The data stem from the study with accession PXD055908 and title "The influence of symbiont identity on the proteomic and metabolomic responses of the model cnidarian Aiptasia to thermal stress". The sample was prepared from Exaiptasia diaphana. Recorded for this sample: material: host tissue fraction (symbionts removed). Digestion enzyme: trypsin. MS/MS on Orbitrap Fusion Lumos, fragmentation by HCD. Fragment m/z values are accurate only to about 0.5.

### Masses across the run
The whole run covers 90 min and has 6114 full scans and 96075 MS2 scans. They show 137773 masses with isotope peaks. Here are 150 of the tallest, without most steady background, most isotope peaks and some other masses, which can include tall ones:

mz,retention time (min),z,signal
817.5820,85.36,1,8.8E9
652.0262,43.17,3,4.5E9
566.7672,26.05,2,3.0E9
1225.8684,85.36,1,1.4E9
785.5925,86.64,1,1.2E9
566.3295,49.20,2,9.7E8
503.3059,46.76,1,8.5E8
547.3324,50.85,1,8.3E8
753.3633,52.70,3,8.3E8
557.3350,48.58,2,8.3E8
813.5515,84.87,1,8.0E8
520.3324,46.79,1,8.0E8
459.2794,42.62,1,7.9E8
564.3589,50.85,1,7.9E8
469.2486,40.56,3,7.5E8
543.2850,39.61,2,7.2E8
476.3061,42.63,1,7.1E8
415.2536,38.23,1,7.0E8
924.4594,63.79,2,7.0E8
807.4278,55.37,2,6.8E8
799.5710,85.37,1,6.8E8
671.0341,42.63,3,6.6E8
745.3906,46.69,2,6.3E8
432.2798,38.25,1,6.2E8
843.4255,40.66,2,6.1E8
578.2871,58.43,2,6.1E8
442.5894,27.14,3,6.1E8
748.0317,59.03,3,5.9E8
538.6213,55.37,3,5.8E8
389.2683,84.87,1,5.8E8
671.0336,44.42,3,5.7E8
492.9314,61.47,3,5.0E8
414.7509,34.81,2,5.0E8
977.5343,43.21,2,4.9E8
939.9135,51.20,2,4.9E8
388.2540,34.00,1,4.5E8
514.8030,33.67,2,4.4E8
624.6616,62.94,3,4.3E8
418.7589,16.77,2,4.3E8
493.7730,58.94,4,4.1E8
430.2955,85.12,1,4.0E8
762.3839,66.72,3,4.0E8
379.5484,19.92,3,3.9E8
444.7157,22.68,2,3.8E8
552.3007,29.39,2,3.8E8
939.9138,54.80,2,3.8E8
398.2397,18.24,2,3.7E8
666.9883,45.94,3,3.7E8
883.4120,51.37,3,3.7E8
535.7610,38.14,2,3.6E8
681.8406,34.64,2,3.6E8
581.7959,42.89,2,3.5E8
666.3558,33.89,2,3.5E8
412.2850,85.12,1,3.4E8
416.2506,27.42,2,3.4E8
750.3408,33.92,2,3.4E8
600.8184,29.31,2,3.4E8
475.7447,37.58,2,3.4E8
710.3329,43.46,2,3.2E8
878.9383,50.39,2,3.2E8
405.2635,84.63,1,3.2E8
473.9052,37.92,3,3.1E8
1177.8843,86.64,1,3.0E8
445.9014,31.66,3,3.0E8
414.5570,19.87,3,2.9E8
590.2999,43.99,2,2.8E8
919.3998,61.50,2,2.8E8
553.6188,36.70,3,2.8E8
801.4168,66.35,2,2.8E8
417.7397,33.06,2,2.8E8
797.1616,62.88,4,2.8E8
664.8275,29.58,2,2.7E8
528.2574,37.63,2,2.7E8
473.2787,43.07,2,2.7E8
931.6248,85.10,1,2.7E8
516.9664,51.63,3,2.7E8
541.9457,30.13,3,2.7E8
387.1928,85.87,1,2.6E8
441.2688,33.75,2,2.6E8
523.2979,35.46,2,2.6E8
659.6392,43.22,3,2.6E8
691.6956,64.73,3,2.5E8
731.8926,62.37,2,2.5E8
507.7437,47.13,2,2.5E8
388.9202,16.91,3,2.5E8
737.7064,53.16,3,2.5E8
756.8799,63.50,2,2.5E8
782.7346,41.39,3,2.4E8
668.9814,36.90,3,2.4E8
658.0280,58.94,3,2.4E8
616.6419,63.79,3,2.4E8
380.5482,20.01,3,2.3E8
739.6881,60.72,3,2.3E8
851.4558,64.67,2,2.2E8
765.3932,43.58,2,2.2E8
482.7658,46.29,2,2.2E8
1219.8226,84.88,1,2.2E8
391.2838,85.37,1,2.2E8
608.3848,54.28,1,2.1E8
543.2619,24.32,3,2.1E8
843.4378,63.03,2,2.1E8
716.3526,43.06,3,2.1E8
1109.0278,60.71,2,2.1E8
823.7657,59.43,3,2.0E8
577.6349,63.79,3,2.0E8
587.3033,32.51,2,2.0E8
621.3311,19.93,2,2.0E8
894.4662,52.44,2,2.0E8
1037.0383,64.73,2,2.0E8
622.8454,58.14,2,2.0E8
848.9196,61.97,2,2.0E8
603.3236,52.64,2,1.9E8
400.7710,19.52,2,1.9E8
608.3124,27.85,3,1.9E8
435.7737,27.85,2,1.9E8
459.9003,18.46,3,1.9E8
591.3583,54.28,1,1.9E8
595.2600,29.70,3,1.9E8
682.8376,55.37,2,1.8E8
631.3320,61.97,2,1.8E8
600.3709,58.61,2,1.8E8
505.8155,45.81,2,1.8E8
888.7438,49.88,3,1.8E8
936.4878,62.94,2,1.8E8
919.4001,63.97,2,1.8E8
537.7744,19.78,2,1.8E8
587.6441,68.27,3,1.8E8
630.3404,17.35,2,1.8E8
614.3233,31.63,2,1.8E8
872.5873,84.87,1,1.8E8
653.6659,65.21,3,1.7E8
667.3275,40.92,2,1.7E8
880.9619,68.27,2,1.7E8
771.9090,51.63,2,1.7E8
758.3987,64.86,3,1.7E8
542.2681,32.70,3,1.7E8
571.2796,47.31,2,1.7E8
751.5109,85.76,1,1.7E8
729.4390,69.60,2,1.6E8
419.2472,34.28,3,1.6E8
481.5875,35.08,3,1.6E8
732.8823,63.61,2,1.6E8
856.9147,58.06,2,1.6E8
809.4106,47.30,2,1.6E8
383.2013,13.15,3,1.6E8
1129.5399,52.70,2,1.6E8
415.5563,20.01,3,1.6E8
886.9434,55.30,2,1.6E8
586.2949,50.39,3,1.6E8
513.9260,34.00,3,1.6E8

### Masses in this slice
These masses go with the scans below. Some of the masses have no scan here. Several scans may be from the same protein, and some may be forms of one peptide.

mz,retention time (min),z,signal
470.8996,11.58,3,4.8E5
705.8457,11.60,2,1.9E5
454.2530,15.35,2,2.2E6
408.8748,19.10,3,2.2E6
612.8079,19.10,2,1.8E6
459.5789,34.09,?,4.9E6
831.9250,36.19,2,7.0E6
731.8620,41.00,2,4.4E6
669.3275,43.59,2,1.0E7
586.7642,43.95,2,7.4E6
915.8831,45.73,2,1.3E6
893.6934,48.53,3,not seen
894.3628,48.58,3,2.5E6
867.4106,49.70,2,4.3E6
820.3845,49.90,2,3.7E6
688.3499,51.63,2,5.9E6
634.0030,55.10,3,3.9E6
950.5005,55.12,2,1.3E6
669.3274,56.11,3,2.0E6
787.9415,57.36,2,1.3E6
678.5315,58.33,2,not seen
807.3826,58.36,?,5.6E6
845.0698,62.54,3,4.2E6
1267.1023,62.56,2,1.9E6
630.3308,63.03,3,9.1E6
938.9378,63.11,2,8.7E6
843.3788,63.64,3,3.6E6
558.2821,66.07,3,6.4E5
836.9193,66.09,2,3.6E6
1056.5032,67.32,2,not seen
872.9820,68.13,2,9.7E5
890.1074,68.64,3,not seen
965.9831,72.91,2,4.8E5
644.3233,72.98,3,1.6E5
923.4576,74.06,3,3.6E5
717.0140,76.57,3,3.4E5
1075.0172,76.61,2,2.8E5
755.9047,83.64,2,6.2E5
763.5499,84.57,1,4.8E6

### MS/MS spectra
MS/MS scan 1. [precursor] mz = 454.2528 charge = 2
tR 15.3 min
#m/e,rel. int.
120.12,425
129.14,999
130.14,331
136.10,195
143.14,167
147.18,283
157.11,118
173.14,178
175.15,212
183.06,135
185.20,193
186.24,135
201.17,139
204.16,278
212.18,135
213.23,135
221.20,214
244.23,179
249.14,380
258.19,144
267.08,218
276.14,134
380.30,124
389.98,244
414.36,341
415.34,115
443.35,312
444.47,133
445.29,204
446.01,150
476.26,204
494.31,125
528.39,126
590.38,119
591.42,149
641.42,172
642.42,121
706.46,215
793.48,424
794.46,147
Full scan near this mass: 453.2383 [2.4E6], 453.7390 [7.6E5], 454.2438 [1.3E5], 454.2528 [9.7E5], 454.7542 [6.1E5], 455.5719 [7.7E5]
Rank 1: EHINPLGK
Estimated probability: 99%
Annotated peaks: 129.14 y(1)-H2O, 147.18 y(1), 204.16 y(2), 249.14 b(2)-H2O, 267.08 b(2), 380.30 b(3), 389.98 y(7) 2+, 414.36 y(4), 415.34 y(4) M+1, 445.29 precursor-H2O 2+, 476.26 b(4)-H2O, 494.31 b(4), 528.39 y(5), 591.42 b(5), 641.42 y(6)

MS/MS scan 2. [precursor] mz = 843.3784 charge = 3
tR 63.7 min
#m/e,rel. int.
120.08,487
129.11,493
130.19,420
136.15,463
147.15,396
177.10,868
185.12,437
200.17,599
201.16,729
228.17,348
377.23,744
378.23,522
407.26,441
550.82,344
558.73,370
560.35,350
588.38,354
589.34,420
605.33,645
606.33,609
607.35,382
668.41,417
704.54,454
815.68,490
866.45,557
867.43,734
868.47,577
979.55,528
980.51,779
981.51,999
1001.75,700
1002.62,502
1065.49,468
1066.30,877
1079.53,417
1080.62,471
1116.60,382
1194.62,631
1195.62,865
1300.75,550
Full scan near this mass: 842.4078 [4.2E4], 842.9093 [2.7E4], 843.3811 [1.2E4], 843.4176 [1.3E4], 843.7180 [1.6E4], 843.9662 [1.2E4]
Rank 1: DERDDC[Carbamidomethyl]SWITANNPDAYPLFK isolated at M+1
Estimated probability: 25%
Could also be: FNDIPC[Carbamidomethyl]GSAYGFYGLPDSFIC[Carbamidomethyl]K (10%)
Different peptides fit this precursor.
Annotated peaks, assuming the first: 120.08 imm. F, 129.11 y(1)-H2O, 136.15 imm. Y, 147.15 y(1), 201.16 b(3) 2+, 407.26 y(3), 589.34 b(9) 2+

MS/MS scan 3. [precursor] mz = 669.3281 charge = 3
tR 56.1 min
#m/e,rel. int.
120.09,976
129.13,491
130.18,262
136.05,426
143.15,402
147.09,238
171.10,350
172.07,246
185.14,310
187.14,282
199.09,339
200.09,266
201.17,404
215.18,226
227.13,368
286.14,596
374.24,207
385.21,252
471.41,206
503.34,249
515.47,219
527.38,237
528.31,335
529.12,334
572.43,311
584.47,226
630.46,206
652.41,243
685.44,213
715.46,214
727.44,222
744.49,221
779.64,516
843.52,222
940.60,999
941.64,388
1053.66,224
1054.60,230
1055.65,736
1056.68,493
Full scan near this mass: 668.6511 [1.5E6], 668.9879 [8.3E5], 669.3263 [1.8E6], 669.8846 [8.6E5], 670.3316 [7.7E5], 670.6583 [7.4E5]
Rank 1: EGFNPEFEPDVNDLVRK isolated at M+1
Estimated probability: 99%
Annotated peaks: 120.09 imm. F, 129.13 y(1)-H2O, 147.09 y(1), 187.14 b(2), 385.21 y(3)-NH3, 515.47 y(4) or b(9)-H2O 2+, 528.31 y(9) 2+, 630.46 y(5), 727.44 y(6)-NH3, 744.49 y(6), 779.64 y(13) 2+, 843.52 y(7), 1055.65 y(9), 1056.68 y(9) M+1

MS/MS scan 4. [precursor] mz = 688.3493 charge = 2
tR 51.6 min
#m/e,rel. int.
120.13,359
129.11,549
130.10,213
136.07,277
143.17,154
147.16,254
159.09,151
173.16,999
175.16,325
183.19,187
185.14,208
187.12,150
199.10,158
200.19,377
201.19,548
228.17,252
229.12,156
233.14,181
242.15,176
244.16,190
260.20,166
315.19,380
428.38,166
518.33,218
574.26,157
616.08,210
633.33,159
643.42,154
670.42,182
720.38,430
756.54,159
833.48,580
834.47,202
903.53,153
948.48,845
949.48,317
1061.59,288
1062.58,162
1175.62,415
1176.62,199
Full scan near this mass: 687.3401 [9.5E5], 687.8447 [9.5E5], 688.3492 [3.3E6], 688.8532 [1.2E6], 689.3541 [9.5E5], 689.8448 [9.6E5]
Rank 1: SLNLDLSDEELK
Estimated probability: 99%
Annotated peaks: 129.11 y(1)-H2O, 147.16 y(1), 173.16 a(2), 183.19 b(2)-H2O, 201.19 b(2), 242.15 y(2)-H2O, 260.20 y(2), 315.19 b(3), 428.38 b(4), 518.33 y(4), 633.33 y(5), 720.38 y(6), 833.48 y(7), 834.47 y(7) M+1, 948.48 y(8), 949.48 y(8) M+1, 1061.59 y(9), 1062.58 y(9) M+1, 1175.62 y(10), 1176.62 y(10) M+1

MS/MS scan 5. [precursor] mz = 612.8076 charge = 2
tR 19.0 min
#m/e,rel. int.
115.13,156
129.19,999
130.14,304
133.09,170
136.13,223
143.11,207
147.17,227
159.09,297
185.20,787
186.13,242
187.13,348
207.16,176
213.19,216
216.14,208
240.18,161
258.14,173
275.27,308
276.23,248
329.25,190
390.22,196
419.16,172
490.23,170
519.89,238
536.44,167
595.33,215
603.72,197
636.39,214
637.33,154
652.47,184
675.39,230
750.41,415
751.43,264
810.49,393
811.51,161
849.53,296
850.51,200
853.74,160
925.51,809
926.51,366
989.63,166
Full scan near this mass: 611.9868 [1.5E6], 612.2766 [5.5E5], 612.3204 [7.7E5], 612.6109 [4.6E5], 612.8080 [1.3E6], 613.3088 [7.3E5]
Rank 1: DAIDGTYVDKK
Estimated probability: 98%
Annotated peaks: 129.19 y(1)-H2O, 136.13 imm. Y, 147.17 y(1), 159.09 a(2), 187.13 b(2), 258.14 y(2)-NH3, 275.27 y(2), 390.22 y(3), 519.89 y(9) 2+, 603.72 precursor-H2O 2+, 652.47 y(5), 810.49 y(7), 811.51 y(7) M+1, 925.51 y(8), 926.51 y(8) M+1

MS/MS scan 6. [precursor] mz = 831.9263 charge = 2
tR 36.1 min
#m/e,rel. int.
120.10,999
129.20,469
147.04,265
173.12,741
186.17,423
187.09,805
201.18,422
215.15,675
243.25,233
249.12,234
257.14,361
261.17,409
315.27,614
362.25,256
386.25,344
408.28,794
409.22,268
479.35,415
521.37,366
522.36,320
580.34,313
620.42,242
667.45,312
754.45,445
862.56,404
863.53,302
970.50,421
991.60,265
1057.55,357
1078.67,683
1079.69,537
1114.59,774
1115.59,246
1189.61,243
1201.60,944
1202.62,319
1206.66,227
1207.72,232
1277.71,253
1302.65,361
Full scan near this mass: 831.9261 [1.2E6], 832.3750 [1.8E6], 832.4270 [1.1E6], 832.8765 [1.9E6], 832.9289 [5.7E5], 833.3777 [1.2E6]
Rank 1: TVNAAQSEGGQVIFGGK
Estimated probability: 99%
Annotated peaks: 120.10 imm. F, 129.20 y(1)-H2O, 147.04 y(1), 173.12 a(2), 186.17 y(2)-H2O, 201.18 b(2), 243.25 y(3)-H2O, 261.17 y(3), 315.27 b(3), 386.25 b(4), 408.28 y(4), 409.22 y(4) M+1, 521.37 y(5), 620.42 y(6), 862.56 y(9), 991.60 y(10), 1078.67 y(11), 1079.69 y(11) M+1, 1189.61 y(12)-NH3, 1206.66 y(12), 1277.71 y(13)

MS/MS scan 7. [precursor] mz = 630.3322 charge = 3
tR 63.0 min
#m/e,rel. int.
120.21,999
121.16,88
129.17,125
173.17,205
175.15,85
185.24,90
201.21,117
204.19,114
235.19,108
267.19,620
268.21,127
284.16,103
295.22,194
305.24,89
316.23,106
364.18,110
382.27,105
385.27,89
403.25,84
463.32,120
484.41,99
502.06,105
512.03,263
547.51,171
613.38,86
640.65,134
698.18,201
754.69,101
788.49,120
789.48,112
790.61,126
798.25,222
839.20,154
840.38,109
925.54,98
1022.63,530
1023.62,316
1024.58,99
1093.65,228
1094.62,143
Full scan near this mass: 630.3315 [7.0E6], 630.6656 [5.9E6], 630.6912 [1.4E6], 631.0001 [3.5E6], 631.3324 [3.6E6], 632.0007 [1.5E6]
Rank 1: FFSIDSVAPHLQELTGK
Estimated probability: 99%
Annotated peaks: 120.21 imm. F, 129.17 y(1)-H2O, 204.19 y(2), 267.19 a(2), 295.22 b(2), 305.24 y(3), 364.18 b(3)-H2O, 382.27 b(3), 463.32 y(8) 2+, 512.03 y(9) 2+, 547.51 y(10) 2+, 640.65 y(12) 2+, 698.18 y(13) 2+, 754.69 y(14) 2+, 788.49 y(7), 798.25 y(15) 2+, 925.54 y(8), 1022.63 y(9), 1023.62 y(9) M+1, 1093.65 y(10), 1094.62 y(10) M+1

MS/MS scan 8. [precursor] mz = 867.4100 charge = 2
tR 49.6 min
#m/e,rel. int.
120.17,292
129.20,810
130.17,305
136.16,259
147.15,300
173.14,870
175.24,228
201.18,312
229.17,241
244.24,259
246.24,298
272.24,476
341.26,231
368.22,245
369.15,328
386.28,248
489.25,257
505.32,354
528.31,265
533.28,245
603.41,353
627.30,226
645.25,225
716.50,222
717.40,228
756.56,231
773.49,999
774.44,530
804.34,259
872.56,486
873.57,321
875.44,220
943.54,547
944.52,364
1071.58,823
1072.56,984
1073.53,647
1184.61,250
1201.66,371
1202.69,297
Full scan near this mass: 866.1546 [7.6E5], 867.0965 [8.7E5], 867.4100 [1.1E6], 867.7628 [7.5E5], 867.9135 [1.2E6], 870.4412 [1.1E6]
Rank 1: C[Pyro-carbamidomethyl]KNFEEAVGLNNEVK
Estimated probability: 75%
Annotated peaks: 120.17 imm. F, 129.20 y(1)-H2O, 147.15 y(1), 229.17 y(2)-NH3, 244.24 a(2), 246.24 y(2), 272.24 b(2), 368.22 b(3)-H2O, 369.15 b(3)-NH3, 386.28 b(3), 489.25 y(4), 505.32 a(4), 533.28 b(4), 603.41 y(5), 645.25 b(5)-NH3, 716.50 y(6), 773.49 y(7), 774.44 y(7) M+1, 872.56 y(8), 873.57 y(8) M+1, 943.54 y(9), 944.52 y(9) M+1, 1072.56 y(10), 1073.53 y(10) M+1, 1184.61 y(11)-NH3, 1201.66 y(11), 1202.69 y(11) M+1

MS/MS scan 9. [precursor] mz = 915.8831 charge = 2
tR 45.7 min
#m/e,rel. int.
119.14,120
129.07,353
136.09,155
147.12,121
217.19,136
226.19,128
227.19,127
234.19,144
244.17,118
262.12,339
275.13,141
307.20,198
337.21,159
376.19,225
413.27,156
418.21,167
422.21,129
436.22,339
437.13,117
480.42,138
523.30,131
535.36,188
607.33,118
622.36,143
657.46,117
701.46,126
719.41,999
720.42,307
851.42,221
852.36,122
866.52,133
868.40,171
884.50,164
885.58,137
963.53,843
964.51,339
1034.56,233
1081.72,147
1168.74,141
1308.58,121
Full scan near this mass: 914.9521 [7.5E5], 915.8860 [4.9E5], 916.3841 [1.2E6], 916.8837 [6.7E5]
Rank 1: TC[Carbamidomethyl]NFC[Carbamidomethyl]NAPFPSVEC[Carbamidomethyl]K
Estimated probability: 99%
Annotated peaks: 129.07 y(1)-H2O, 147.12 y(1), 234.19 a(2), 244.17 b(2)-H2O, 262.12 b(2), 307.20 y(2), 376.19 b(3), 418.21 y(3)-H2O, 436.22 y(3), 437.13 y(3) M+1, 523.30 b(4), 535.36 y(4), 622.36 y(5), 701.46 y(6)-H2O, 719.41 y(6), 720.42 y(6) M+1, 851.42 b(7)-NH3, 852.36 b(7)-NH3 M+1, 866.52 y(7), 868.40 b(7), 963.53 y(8), 964.51 y(8) M+1, 1034.56 y(9), 1308.58 y(11)

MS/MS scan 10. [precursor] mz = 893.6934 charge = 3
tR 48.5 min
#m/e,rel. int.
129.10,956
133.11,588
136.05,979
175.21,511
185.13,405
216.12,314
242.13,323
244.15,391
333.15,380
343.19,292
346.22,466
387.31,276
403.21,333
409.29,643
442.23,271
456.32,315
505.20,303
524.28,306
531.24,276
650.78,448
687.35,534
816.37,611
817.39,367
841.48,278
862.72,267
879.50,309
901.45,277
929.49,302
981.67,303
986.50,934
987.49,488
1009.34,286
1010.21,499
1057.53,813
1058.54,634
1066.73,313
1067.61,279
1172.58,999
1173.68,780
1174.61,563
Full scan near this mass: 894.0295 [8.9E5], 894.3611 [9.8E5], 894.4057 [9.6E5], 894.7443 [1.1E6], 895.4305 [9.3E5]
Rank 1: DGC[Carbamidomethyl]TNNGC[Carbamidomethyl]SYSYKDAGLEYDFSR
Estimated probability: 99%
Annotated peaks: 136.05 imm. Y, 175.21 y(1), 333.15 b(3), 409.29 y(3), 524.28 y(4), 531.24 b(5)-NH3, 650.78 y(11) 2+, 687.35 y(5), 816.37 y(6), 817.39 y(6) M+1, 929.49 y(7), 986.50 y(8), 987.49 y(8) M+1, 1009.34 y(17) 2+, 1057.53 y(9), 1058.54 y(9) M+1, 1066.73 y(18) 2+, 1172.58 y(10), 1173.68 y(10) M+1

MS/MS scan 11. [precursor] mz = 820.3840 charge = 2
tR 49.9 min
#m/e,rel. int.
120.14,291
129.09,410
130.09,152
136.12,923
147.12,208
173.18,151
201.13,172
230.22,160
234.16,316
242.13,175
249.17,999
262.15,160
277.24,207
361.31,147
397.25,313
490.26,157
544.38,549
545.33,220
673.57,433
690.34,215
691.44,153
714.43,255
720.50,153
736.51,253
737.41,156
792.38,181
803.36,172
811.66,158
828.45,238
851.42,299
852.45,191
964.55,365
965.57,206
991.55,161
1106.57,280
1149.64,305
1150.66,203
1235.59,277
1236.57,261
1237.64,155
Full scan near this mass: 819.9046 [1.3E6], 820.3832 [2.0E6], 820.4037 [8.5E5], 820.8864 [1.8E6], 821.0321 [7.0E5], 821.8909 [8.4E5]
Rank 1: YIQEDYNGIFYSK
Estimated probability: 99%
Annotated peaks: 120.14 imm. F, 129.09 y(1)-H2O, 147.12 y(1), 234.16 y(2), 249.17 a(2), 277.24 b(2), 397.25 y(3), 544.38 y(4), 545.33 y(4) M+1, 673.57 y(11)-H2O 2+, 714.43 y(6), 811.66 precursor-H2O 2+, 828.45 y(7), 991.55 y(8), 1106.57 y(9), 1235.59 y(10), 1236.57 y(10) M+1

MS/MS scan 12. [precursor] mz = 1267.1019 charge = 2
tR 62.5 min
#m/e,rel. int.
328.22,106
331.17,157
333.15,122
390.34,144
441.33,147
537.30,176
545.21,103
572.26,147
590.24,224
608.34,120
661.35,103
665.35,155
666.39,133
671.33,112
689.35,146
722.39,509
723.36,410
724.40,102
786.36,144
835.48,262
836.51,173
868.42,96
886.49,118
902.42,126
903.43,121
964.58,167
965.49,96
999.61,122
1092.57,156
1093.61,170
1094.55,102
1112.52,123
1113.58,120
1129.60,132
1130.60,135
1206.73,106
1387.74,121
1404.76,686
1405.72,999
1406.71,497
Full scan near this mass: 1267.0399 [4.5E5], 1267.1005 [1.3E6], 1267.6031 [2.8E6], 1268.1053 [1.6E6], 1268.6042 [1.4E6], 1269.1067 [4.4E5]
Rank 1: GSDC[Carbamidomethyl]GLVNVNIPTNGAEIGGAFGGEK
Estimated probability: 99%
Annotated peaks: 333.15 y(3), 390.34 y(4), 537.30 y(5), 572.26 b(6)-H2O, 590.24 b(6), 608.34 y(6), 661.35 a(7), 665.35 y(7), 671.33 b(7)-H2O, 689.35 b(7), 722.39 y(8), 786.36 b(8)-NH3, 835.48 y(9), 836.51 y(9) M+1, 902.42 b(9), 964.58 y(10), 965.49 y(10) M+1, 1092.57 y(12), 1112.52 b(11)-NH3, 1129.60 b(11), 1206.73 y(13), 1387.74 y(15)-NH3, 1404.76 y(15)

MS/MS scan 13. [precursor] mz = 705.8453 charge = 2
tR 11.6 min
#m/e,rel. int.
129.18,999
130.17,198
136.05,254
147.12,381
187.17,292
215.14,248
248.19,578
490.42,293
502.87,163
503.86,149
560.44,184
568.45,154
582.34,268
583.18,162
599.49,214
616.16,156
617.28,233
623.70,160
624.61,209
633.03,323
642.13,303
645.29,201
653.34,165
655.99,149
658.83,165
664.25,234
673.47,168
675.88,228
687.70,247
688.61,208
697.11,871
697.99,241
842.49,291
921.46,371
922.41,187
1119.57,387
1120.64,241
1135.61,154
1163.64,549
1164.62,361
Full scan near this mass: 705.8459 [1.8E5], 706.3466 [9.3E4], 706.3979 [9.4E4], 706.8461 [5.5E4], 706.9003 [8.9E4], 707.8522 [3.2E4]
Rank 1: YKDEGRGDLETK
Estimated probability: 99%
Annotated peaks: 129.18 y(1)-H2O, 147.12 y(1), 248.19 y(2), 490.42 y(4), 502.87 y(9) 2+, 560.44 y(10) 2+, 582.34 b(10) 2+, 624.61 y(11) 2+, 633.03 b(11) 2+, 645.29 y(6)-NH3, 697.11 precursor-H2O 2+, 921.46 b(8), 922.41 b(8) M+1, 1119.57 y(10), 1120.64 y(10) M+1, 1135.61 a(10), 1163.64 b(10), 1164.62 b(10) M+1

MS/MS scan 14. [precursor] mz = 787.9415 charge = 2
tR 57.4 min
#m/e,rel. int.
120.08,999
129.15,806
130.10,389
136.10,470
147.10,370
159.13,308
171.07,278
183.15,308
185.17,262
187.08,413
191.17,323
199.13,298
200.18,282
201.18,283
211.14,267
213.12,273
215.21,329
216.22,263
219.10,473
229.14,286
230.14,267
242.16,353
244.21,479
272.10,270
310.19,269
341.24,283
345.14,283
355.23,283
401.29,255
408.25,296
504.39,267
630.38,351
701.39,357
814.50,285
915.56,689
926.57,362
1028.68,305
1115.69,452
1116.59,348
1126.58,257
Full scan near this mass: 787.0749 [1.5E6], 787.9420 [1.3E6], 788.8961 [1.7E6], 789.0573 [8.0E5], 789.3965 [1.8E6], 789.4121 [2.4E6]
Rank 1: AFIQSITLAGTVEPK
Estimated probability: 99%
Annotated peaks: 120.08 imm. F, 129.15 y(1)-H2O, 147.10 y(1), 191.17 a(2), 201.18 b(2)-H2O, 219.10 b(2), 244.21 y(2), 355.23 y(3)-H2O, 630.38 y(6), 701.39 y(7), 814.50 y(8), 915.56 y(9), 1028.68 y(10), 1115.69 y(11), 1116.59 y(11) M+1

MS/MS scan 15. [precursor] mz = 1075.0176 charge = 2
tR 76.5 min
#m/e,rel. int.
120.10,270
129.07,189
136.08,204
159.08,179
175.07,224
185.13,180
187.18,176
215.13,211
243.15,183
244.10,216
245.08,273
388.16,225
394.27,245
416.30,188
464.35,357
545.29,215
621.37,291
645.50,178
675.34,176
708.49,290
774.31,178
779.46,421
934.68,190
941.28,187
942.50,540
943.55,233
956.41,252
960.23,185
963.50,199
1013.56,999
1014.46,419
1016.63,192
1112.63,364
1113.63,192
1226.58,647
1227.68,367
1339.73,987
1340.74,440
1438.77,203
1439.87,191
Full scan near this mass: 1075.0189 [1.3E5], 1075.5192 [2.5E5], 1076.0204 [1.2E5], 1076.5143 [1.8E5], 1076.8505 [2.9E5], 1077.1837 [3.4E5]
Rank 1: MFDESTVLNVAYAYEQLR
Estimated probability: 99%
Annotated peaks: 120.10 imm. F, 136.08 imm. Y, 175.07 y(1), 394.27 b(3), 416.30 y(3), 545.29 y(4), 708.49 y(5), 779.46 y(6), 942.50 y(7), 943.55 y(7) M+1, 1013.56 y(8), 1014.46 y(8) M+1, 1112.63 y(9), 1113.63 y(9) M+1, 1226.58 y(10), 1227.68 y(10) M+1, 1339.73 y(11), 1340.74 y(11) M+1, 1438.77 y(12), 1439.87 y(12) M+1

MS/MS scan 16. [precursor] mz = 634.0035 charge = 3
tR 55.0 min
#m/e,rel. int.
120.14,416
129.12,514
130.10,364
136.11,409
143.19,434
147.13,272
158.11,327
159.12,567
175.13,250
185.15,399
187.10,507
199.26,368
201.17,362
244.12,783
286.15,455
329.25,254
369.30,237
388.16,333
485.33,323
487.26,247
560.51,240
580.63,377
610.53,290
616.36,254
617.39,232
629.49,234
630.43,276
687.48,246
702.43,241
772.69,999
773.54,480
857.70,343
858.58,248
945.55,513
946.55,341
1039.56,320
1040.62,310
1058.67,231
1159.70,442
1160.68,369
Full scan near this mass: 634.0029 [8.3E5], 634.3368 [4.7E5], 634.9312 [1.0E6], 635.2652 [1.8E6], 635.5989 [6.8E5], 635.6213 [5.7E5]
Rank 1: DAGIGDLVTIGQC[Carbamidomethyl]RPLSK
Estimated probability: 90%
Annotated peaks: 129.12 y(1)-H2O, 147.13 y(1), 159.12 a(2), 187.10 b(2), 244.12 b(3), 329.25 y(3)-H2O or a(4), 580.63 y(10) 2+, 772.69 y(14) 2+, 857.70 y(16) 2+, 945.55 y(8), 946.55 y(8) M+1, 1058.67 y(9), 1159.70 y(10), 1160.68 y(10) M+1

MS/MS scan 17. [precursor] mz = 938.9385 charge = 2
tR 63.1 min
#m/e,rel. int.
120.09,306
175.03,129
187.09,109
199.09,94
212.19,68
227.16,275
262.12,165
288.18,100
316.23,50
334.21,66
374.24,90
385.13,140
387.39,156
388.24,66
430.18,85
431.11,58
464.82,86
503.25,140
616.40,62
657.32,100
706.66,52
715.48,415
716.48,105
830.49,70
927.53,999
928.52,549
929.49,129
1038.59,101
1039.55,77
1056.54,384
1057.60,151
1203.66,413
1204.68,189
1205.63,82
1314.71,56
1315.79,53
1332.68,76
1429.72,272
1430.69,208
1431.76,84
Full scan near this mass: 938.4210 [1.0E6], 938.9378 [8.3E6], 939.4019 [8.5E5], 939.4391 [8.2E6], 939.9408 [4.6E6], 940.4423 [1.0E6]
Rank 1: EGFNPEFEPDVNDLVR
Estimated probability: 99%
Annotated peaks: 120.09 imm. F, 175.03 y(1), 187.09 b(2), 316.23 b(3)-H2O, 334.21 b(3), 387.39 y(3), 430.18 b(4)-H2O, 616.40 y(5), 657.32 b(6)-NH3, 715.48 y(6), 716.48 y(6) M+1, 830.49 y(7), 927.53 y(8), 928.52 y(8) M+1, 1038.59 y(9)-H2O, 1056.54 y(9), 1057.60 y(9) M+1, 1203.66 y(10), 1204.68 y(10) M+1, 1314.71 y(11)-H2O, 1315.79 y(11)-H2O M+1, 1332.68 y(11), 1429.72 y(12), 1430.69 y(12) M+1

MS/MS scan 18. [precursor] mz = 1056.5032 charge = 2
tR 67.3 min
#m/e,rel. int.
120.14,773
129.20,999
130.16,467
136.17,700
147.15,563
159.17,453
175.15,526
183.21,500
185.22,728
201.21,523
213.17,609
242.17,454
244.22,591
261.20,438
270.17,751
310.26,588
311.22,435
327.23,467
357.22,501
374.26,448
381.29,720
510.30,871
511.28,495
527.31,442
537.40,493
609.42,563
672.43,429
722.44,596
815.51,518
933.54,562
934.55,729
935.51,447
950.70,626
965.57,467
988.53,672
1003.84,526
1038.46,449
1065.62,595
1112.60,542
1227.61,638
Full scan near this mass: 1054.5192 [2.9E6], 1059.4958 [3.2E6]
Rank 1: LVGPDGSQMDFNELVEAYK
Estimated probability: 99%
Annotated peaks: 120.14 imm. F, 129.20 y(1)-H2O, 136.17 imm. Y, 147.15 y(1), 185.22 a(2), 213.17 b(2), 242.17 a(3), 270.17 b(3), 310.26 y(2), 381.29 y(3), 510.30 y(4), 609.42 y(5), 722.44 y(6), 950.70 y(17) 2+, 965.57 y(8), 1112.60 y(9), 1227.61 y(10)

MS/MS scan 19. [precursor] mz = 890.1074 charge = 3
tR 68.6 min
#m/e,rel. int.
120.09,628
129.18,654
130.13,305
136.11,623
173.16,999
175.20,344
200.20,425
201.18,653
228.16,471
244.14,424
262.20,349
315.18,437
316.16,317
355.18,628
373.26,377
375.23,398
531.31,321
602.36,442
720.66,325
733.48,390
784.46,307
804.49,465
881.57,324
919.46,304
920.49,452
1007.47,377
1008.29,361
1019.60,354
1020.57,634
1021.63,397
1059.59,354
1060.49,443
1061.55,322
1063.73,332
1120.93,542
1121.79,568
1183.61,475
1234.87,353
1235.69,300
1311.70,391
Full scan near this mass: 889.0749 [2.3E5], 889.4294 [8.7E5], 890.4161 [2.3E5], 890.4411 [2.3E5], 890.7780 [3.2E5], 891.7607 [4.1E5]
Rank 1: SLNLDLSDEELKQYTDAMALTAAR
Estimated probability: 99%
Annotated peaks: 136.11 imm. Y, 173.16 a(2), 175.20 y(1), 201.18 b(2), 228.16 y(2)-H2O, 315.18 b(3), 531.31 y(5), 602.36 y(6), 720.66 y(13) 2+, 733.48 y(7), 804.49 y(8), 919.46 y(9), 1007.47 y(18) 2+, 1020.57 y(10), 1021.63 y(10) M+1, 1063.73 y(19) 2+, 1120.93 y(20) 2+, 1183.61 y(11), 1234.87 y(22) 2+, 1311.70 y(12)

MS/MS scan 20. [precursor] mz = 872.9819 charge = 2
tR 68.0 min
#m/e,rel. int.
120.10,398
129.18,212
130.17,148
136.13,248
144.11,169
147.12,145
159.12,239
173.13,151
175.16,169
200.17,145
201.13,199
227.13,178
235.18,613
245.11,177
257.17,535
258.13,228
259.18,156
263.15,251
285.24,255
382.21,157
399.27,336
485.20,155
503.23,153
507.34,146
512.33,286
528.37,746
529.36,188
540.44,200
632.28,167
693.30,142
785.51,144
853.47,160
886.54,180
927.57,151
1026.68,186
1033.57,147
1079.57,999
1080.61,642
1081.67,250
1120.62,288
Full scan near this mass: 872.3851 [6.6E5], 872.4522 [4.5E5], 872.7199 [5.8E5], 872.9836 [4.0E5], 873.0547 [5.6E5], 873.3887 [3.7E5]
Rank 1: [Carbamidomethyl]-NINLLSFTGSIPVGQK
Estimated probability: 70%
Annotated peaks: 120.10 imm. F, 129.18 y(1)-H2O, 144.11 a(1), 147.12 y(1), 257.17 a(2), 285.24 b(2), 382.21 b(3)-NH3, 399.27 b(3), 512.33 b(4), 528.37 y(5), 529.36 y(5) M+1, 785.51 y(8), 886.54 y(9), 1033.57 y(10), 1120.62 y(11)

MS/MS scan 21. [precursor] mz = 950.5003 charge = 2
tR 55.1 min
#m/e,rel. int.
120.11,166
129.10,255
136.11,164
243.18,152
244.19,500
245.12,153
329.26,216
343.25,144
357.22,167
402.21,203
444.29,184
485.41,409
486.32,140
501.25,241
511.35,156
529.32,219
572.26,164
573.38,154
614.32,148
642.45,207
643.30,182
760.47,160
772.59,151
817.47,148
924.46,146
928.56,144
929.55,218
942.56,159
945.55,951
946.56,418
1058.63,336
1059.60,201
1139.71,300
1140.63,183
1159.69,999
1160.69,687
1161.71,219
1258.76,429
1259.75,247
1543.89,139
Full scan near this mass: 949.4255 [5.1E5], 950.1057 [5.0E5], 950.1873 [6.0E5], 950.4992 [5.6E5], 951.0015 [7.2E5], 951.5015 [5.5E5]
The same neutral mass as scan 16, at another charge and at about the same time. Recurring here: scan 16's b(3), y(8), y(9), y(10) and y(14) 2+.
Rank 1: DAGIGDLVTIGQC[Carbamidomethyl]RPLSK
Estimated probability: 99%
Annotated peaks: 129.10 y(1)-H2O, 244.19 b(3), 329.26 a(4) or y(3)-H2O, 357.22 b(4), 444.29 y(4), 501.25 a(6), 511.35 b(6)-H2O, 529.32 b(6), 614.32 a(7), 642.45 b(7), 760.47 y(6), 772.59 y(14) 2+, 928.56 y(8)-NH3, 945.55 y(8), 946.56 y(8) M+1, 1058.63 y(9), 1059.60 y(9) M+1, 1159.69 y(10), 1160.69 y(10) M+1, 1258.76 y(11), 1259.75 y(11) M+1, 1543.89 y(14)

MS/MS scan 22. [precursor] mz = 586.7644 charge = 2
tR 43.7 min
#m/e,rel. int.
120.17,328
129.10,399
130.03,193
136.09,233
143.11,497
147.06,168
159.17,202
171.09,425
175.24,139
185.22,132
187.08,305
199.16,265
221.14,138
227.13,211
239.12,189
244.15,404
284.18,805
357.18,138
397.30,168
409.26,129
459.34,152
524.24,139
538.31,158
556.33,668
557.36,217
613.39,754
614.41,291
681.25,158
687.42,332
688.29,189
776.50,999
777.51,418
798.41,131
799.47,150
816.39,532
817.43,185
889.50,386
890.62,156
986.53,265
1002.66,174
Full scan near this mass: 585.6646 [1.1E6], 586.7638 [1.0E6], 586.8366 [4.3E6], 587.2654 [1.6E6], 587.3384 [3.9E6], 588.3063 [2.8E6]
Relative to scan 10, this peptide measures about 1506.54 Da lighter. Shared peaks include scan 10's y(1), y(3), y(4), y(5), y(6) and y(8).
Rank 1: DAGLEYDFSR
Estimated probability: 99%
Annotated peaks: 120.17 imm. F, 136.09 imm. Y, 159.17 a(2), 175.24 y(1), 187.08 b(2), 227.13 b(3)-NH3, 244.15 b(3), 357.18 b(4), 409.26 y(3), 524.24 y(4), 687.42 y(5), 688.29 y(5) M+1, 798.41 y(6)-H2O, 816.39 y(6), 817.43 y(6) M+1, 986.53 y(8)

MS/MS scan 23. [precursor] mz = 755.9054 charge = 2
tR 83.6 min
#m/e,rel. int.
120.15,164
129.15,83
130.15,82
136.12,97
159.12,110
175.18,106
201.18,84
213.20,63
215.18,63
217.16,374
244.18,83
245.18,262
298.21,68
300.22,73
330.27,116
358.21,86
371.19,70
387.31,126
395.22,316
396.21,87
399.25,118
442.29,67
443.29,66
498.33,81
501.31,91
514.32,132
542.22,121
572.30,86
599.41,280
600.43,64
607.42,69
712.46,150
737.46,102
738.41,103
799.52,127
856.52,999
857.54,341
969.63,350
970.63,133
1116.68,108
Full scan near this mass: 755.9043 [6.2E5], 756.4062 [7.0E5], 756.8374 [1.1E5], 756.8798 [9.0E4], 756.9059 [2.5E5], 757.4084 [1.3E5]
Rank 1: [Gln->pyro-Glu]-QWPFIGSLPDVIR
Estimated probability: 99%
Annotated peaks: 120.15 imm. F, 159.12 imm. W, 175.18 y(1), 298.21 b(2), 387.31 y(3), 395.22 b(3), 396.21 b(3) M+1, 514.32 a(4), 542.22 b(4), 599.41 y(5), 600.43 y(5) M+1, 607.42 y(11) 2+, 712.46 y(6), 799.52 y(7), 856.52 y(8), 857.54 y(8) M+1, 969.63 y(9), 970.63 y(9) M+1, 1116.68 y(10)

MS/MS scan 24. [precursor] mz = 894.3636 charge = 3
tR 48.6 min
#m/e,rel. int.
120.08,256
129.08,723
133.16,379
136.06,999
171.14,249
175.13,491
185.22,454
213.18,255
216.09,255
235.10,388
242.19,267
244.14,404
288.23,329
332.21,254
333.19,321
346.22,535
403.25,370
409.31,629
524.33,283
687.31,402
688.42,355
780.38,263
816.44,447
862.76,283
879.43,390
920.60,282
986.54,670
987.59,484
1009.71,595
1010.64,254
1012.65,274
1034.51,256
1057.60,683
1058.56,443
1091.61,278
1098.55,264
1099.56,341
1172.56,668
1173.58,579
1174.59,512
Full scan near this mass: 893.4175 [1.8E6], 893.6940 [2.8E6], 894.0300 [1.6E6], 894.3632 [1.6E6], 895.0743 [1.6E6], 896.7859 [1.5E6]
Rank 1: DGC[Carbamidomethyl]TNNGC[Carbamidomethyl]SYSYKDAGLEYDFSR isolated at M+2
Estimated probability: 95%
Annotated peaks: 120.08 imm. F, 136.06 imm. Y, 175.13 y(1), 333.19 b(3), 409.31 y(3), 524.33 y(4), 687.31 y(5), 816.44 y(6), 879.43 b(8), 986.54 y(8), 987.59 y(8) M+1, 1009.71 y(17) 2+, 1057.60 y(9), 1058.56 y(9) M+1, 1172.56 y(10), 1173.58 y(10) M+1

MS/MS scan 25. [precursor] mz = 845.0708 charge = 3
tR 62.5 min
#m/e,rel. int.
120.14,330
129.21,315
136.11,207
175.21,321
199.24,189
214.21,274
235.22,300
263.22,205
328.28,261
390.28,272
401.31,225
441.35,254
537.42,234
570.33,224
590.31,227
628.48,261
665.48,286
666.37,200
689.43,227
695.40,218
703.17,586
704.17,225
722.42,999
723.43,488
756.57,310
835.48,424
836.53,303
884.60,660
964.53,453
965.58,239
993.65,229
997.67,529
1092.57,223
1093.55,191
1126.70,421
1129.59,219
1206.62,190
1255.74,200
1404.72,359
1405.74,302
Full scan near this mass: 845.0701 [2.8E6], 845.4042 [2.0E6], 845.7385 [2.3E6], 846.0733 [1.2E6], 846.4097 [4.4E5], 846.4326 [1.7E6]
Same neutral mass as scan 12, at another charge and at about the same time. Shared peaks include scan 12's y(5), y(7), y(8), y(9), y(10), y(12), y(13) and y(15).
Rank 1: GSDC[Carbamidomethyl]GLVNVNIPTNGAEIGGAFGGEK
Estimated probability: 90%
Annotated peaks: 120.14 imm. F, 129.21 y(1)-H2O, 390.28 y(4), 537.42 y(5), 590.31 b(6), 665.48 y(7), 689.43 b(7), 703.17 y(15) 2+, 722.42 y(8), 723.43 y(8) M+1, 835.48 y(9), 964.53 y(10), 965.58 y(10) M+1, 1092.57 y(12), 1093.55 y(12) M+1, 1129.59 b(11) or b(24) 2+, 1206.62 y(13), 1404.72 y(15), 1405.74 y(15) M+1

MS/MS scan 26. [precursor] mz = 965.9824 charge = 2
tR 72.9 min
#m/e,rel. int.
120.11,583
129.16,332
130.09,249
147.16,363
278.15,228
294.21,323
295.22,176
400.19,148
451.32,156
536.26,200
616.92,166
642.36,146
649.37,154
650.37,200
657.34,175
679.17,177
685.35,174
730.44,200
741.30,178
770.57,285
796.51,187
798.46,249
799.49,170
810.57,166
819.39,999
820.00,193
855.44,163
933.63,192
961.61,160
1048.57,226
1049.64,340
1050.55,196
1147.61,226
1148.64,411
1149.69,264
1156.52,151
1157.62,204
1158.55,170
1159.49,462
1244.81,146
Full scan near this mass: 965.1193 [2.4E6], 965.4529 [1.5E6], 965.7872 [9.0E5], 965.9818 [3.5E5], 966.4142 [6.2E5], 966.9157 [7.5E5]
Rank 1: YNLPSPQAVFEIDYFK
Estimated probability: 85%
Annotated peaks: 120.11 imm. F, 129.16 y(1)-H2O, 147.16 y(1), 278.15 b(2), 294.21 y(2), 679.17 y(11) 2+, 685.35 y(5), 796.51 y(6)-H2O, 961.61 y(7)

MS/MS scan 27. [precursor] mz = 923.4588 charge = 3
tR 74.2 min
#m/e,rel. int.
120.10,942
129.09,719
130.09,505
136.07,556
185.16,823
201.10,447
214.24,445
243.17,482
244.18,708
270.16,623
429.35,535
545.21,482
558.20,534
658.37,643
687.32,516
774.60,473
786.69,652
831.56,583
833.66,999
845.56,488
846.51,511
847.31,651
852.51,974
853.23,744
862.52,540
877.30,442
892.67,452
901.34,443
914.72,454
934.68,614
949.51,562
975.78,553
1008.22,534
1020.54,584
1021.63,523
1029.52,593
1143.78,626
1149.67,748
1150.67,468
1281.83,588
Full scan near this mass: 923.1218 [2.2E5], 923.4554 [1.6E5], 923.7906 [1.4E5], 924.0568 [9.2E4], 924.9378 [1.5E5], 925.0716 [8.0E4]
Rank 1: LVGPDGSQM[Oxidation]DFNELVEAYKLIEQR isolated at M+1
Estimated probability: 85%
Annotated peaks: 120.10 imm. F, 136.07 imm. Y, 185.16 a(2), 270.16 b(3), 545.21 y(4), 658.37 y(5), 833.66 y(21) 3+, 852.51 y(22) 3+, 901.34 b(9), 949.51 y(7), 1020.54 y(8), 1143.78 y(19) 2+, 1149.67 y(9), 1150.67 y(9) M+1

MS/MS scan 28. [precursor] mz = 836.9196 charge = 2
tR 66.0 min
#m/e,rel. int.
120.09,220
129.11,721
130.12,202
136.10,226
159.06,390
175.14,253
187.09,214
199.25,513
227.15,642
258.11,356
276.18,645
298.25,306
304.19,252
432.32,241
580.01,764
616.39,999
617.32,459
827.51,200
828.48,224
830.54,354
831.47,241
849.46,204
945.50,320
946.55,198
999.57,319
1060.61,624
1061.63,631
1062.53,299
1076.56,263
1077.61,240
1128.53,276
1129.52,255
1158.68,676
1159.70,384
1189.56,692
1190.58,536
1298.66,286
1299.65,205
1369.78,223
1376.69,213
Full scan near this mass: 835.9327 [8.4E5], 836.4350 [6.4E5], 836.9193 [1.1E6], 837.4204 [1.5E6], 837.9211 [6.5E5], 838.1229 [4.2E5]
Rank 1: LLAWEDDTLPGWTR
Estimated probability: 99%
Annotated peaks: 159.06 imm. W, 175.14 y(1), 199.25 a(2), 227.15 b(2), 276.18 y(2), 298.25 b(3), 616.39 y(5), 617.32 y(5) M+1, 830.54 y(7), 831.47 y(7) M+1, 945.50 y(8), 946.55 y(8) M+1, 1060.61 y(9), 1189.56 y(10), 1190.58 y(10) M+1, 1369.78 a(12)

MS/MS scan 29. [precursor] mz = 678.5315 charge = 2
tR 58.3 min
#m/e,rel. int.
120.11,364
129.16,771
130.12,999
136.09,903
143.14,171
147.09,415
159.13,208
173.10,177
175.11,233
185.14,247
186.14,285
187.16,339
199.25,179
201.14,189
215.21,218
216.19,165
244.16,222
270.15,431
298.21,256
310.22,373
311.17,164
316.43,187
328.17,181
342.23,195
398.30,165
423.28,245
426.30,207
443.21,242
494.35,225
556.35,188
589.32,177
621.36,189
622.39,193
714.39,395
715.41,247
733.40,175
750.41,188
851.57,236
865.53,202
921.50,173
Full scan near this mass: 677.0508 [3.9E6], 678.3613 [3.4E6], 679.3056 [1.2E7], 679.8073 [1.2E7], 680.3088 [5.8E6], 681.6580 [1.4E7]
Rank 1: no peptide assigned

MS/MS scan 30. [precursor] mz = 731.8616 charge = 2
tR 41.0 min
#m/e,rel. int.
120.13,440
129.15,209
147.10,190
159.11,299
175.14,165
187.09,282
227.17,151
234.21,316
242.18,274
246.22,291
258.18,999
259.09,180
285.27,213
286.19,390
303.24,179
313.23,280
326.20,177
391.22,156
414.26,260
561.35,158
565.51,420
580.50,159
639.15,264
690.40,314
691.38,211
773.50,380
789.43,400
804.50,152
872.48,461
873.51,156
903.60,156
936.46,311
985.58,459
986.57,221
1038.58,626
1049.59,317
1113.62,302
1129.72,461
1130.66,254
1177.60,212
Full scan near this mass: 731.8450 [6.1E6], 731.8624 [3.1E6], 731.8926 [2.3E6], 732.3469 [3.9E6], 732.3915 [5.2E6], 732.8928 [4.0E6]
Rank 1: NFEEAVGLNNEVK
Estimated probability: 90%
Annotated peaks: 120.13 imm. F, 129.15 y(1)-H2O, 147.10 y(1), 234.21 a(2), 246.22 y(2), 391.22 b(3), 690.40 b(6), 773.50 y(7), 872.48 y(8), 873.51 y(8) M+1

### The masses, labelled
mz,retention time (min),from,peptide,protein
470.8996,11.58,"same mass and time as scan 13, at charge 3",YKDEGRGDLETK,Uncharacterized protein (A0A913XYR4)
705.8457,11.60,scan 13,YKDEGRGDLETK,Uncharacterized protein (A0A913XYR4)
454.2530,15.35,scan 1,EHINPLGK,aldehyde dehydrogenase (NAD(+)) (A0A913X1H5)
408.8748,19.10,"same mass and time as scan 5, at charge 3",DAIDGTYVDKK,Small ribosomal subunit protein uS17 (A0A913XXI4)
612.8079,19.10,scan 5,DAIDGTYVDKK,Small ribosomal subunit protein uS17 (A0A913XXI4)
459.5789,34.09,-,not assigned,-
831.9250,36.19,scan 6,TVNAAQSEGGQVIFGGK,aldehyde dehydrogenase (NAD(+)) (A0A913X1H5)
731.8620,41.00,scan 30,NFEEAVGLNNEVK,aldehyde dehydrogenase (NAD(+)) (A0A913X1H5)
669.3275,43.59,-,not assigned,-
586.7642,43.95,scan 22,DAGLEYDFSR,MRH domain-containing protein (A0A913YET9)
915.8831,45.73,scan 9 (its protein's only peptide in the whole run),TC[Carbamidomethyl]NFC[Carbamidomethyl]NAPFPSVEC[Carbamidomethyl]K,ShKT domain-containing protein (A0A913XDY5) (rests on one peptide)
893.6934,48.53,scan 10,DGC[Carbamidomethyl]TNNGC[Carbamidomethyl]SYSYKDAGLEYDFSR,MRH domain-containing protein (A0A913YET9)
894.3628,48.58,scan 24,DGC[Carbamidomethyl]TNNGC[Carbamidomethyl]SYSYKDAGLEYDFSR isolated at M+2,MRH domain-containing protein (A0A913YET9)
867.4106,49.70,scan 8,C[Pyro-carbamidomethyl]KNFEEAVGLNNEVK (uncertain),"aldehyde dehydrogenase (NAD(+)) (A0A913X1H5), if the peptide is right"
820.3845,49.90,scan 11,YIQEDYNGIFYSK,Amidase domain-containing protein (A0A913YBZ7)
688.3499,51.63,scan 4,SLNLDLSDEELK,Amidase domain-containing protein (A0A913YBZ7)
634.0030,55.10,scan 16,DAGIGDLVTIGQC[Carbamidomethyl]RPLSK,Small ribosomal subunit protein uS17 (A0A913XXI4)
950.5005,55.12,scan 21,DAGIGDLVTIGQC[Carbamidomethyl]RPLSK,Small ribosomal subunit protein uS17 (A0A913XXI4)
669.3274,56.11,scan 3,EGFNPEFEPDVNDLVRK isolated at M+1,Amidase domain-containing protein (A0A913YBZ7)
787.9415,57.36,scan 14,AFIQSITLAGTVEPK,MRH domain-containing protein (A0A913YET9)
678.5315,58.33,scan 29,not assigned,-
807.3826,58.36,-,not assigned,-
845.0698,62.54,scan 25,GSDC[Carbamidomethyl]GLVNVNIPTNGAEIGGAFGGEK,aldehyde dehydrogenase (NAD(+)) (A0A913X1H5)
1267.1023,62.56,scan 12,GSDC[Carbamidomethyl]GLVNVNIPTNGAEIGGAFGGEK,aldehyde dehydrogenase (NAD(+)) (A0A913X1H5)
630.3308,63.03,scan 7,FFSIDSVAPHLQELTGK,a variant or close relative of Uncharacterized protein (A0A913XYR4)
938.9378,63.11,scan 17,EGFNPEFEPDVNDLVR,Amidase domain-containing protein (A0A913YBZ7)
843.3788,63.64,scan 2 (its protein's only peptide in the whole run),DERDDC[Carbamidomethyl]SWITANNPDAYPLFK isolated at M+1 (only a guess),"ShKT domain-containing protein (A0A913XDY5), if the peptide is right (rests on one peptide)"
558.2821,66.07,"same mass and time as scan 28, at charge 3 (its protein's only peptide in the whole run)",LLAWEDDTLPGWTR,F5/8 type C domain-containing protein (A0A913WQB2) (rests on one peptide)
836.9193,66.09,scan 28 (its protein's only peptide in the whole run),LLAWEDDTLPGWTR,F5/8 type C domain-containing protein (A0A913WQB2) (rests on one peptide)
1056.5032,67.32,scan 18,LVGPDGSQMDFNELVEAYK,Uncharacterized protein (A0A913XYR4)
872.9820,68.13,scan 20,[Carbamidomethyl]-NINLLSFTGSIPVGQK (uncertain),"aldehyde dehydrogenase (NAD(+)) (A0A913X1H5), if the peptide is right"
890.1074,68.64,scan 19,SLNLDLSDEELKQYTDAMALTAAR,Amidase domain-containing protein (A0A913YBZ7)
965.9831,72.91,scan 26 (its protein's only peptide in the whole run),YNLPSPQAVFEIDYFK,Deacetylase sirtuin-type domain-containing protein (A0A913Y585) (rests on one peptide)
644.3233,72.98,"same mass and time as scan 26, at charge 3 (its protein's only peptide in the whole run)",YNLPSPQAVFEIDYFK,Deacetylase sirtuin-type domain-containing protein (A0A913Y585) (rests on one peptide)
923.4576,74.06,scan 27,LVGPDGSQM[Oxidation]DFNELVEAYKLIEQR isolated at M+1,Uncharacterized protein (A0A913XYR4)
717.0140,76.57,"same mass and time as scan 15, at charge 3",MFDESTVLNVAYAYEQLR,Amidase domain-containing protein (A0A913YBZ7)
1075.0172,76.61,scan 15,MFDESTVLNVAYAYEQLR,Amidase domain-containing protein (A0A913YBZ7)
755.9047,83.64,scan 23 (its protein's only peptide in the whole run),[Gln->pyro-Glu]-QWPFIGSLPDVIR,Cytochrome P450 (A0A913XEU4) (rests on one peptide)
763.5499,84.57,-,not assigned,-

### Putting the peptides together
- Scans 1, 6, 12, 25 and 30: 4 peptides of aldehyde dehydrogenase (NAD(+)) (A0A913X1H5). These scans cover residues 123-130, 384-400, 440-452 and 475-500 of its 539 residues. Scans 8 and 20 may belong here too.
- Scans 3, 4, 11, 15, 17 and 19: 6 peptides of Amidase domain-containing protein (A0A913YBZ7). These scans cover residues 35-58, 640-656, 738-750 and 836-853 of its 856 residues.
- Scans 5, 16 and 21: 2 peptides of Small ribosomal subunit protein uS17 (A0A913XXI4). These scans cover residues 48-58 and 118-135 of its 160 residues.
- Scans 7, 13, 18 and 27: 4 peptides of Uncharacterized protein (A0A913XYR4) or of its close relatives.
- Scans 10, 14, 22 and 24: 3 peptides of MRH domain-containing protein (A0A913YET9). These scans cover residues 30-44 and 449-471 of its 778 residues.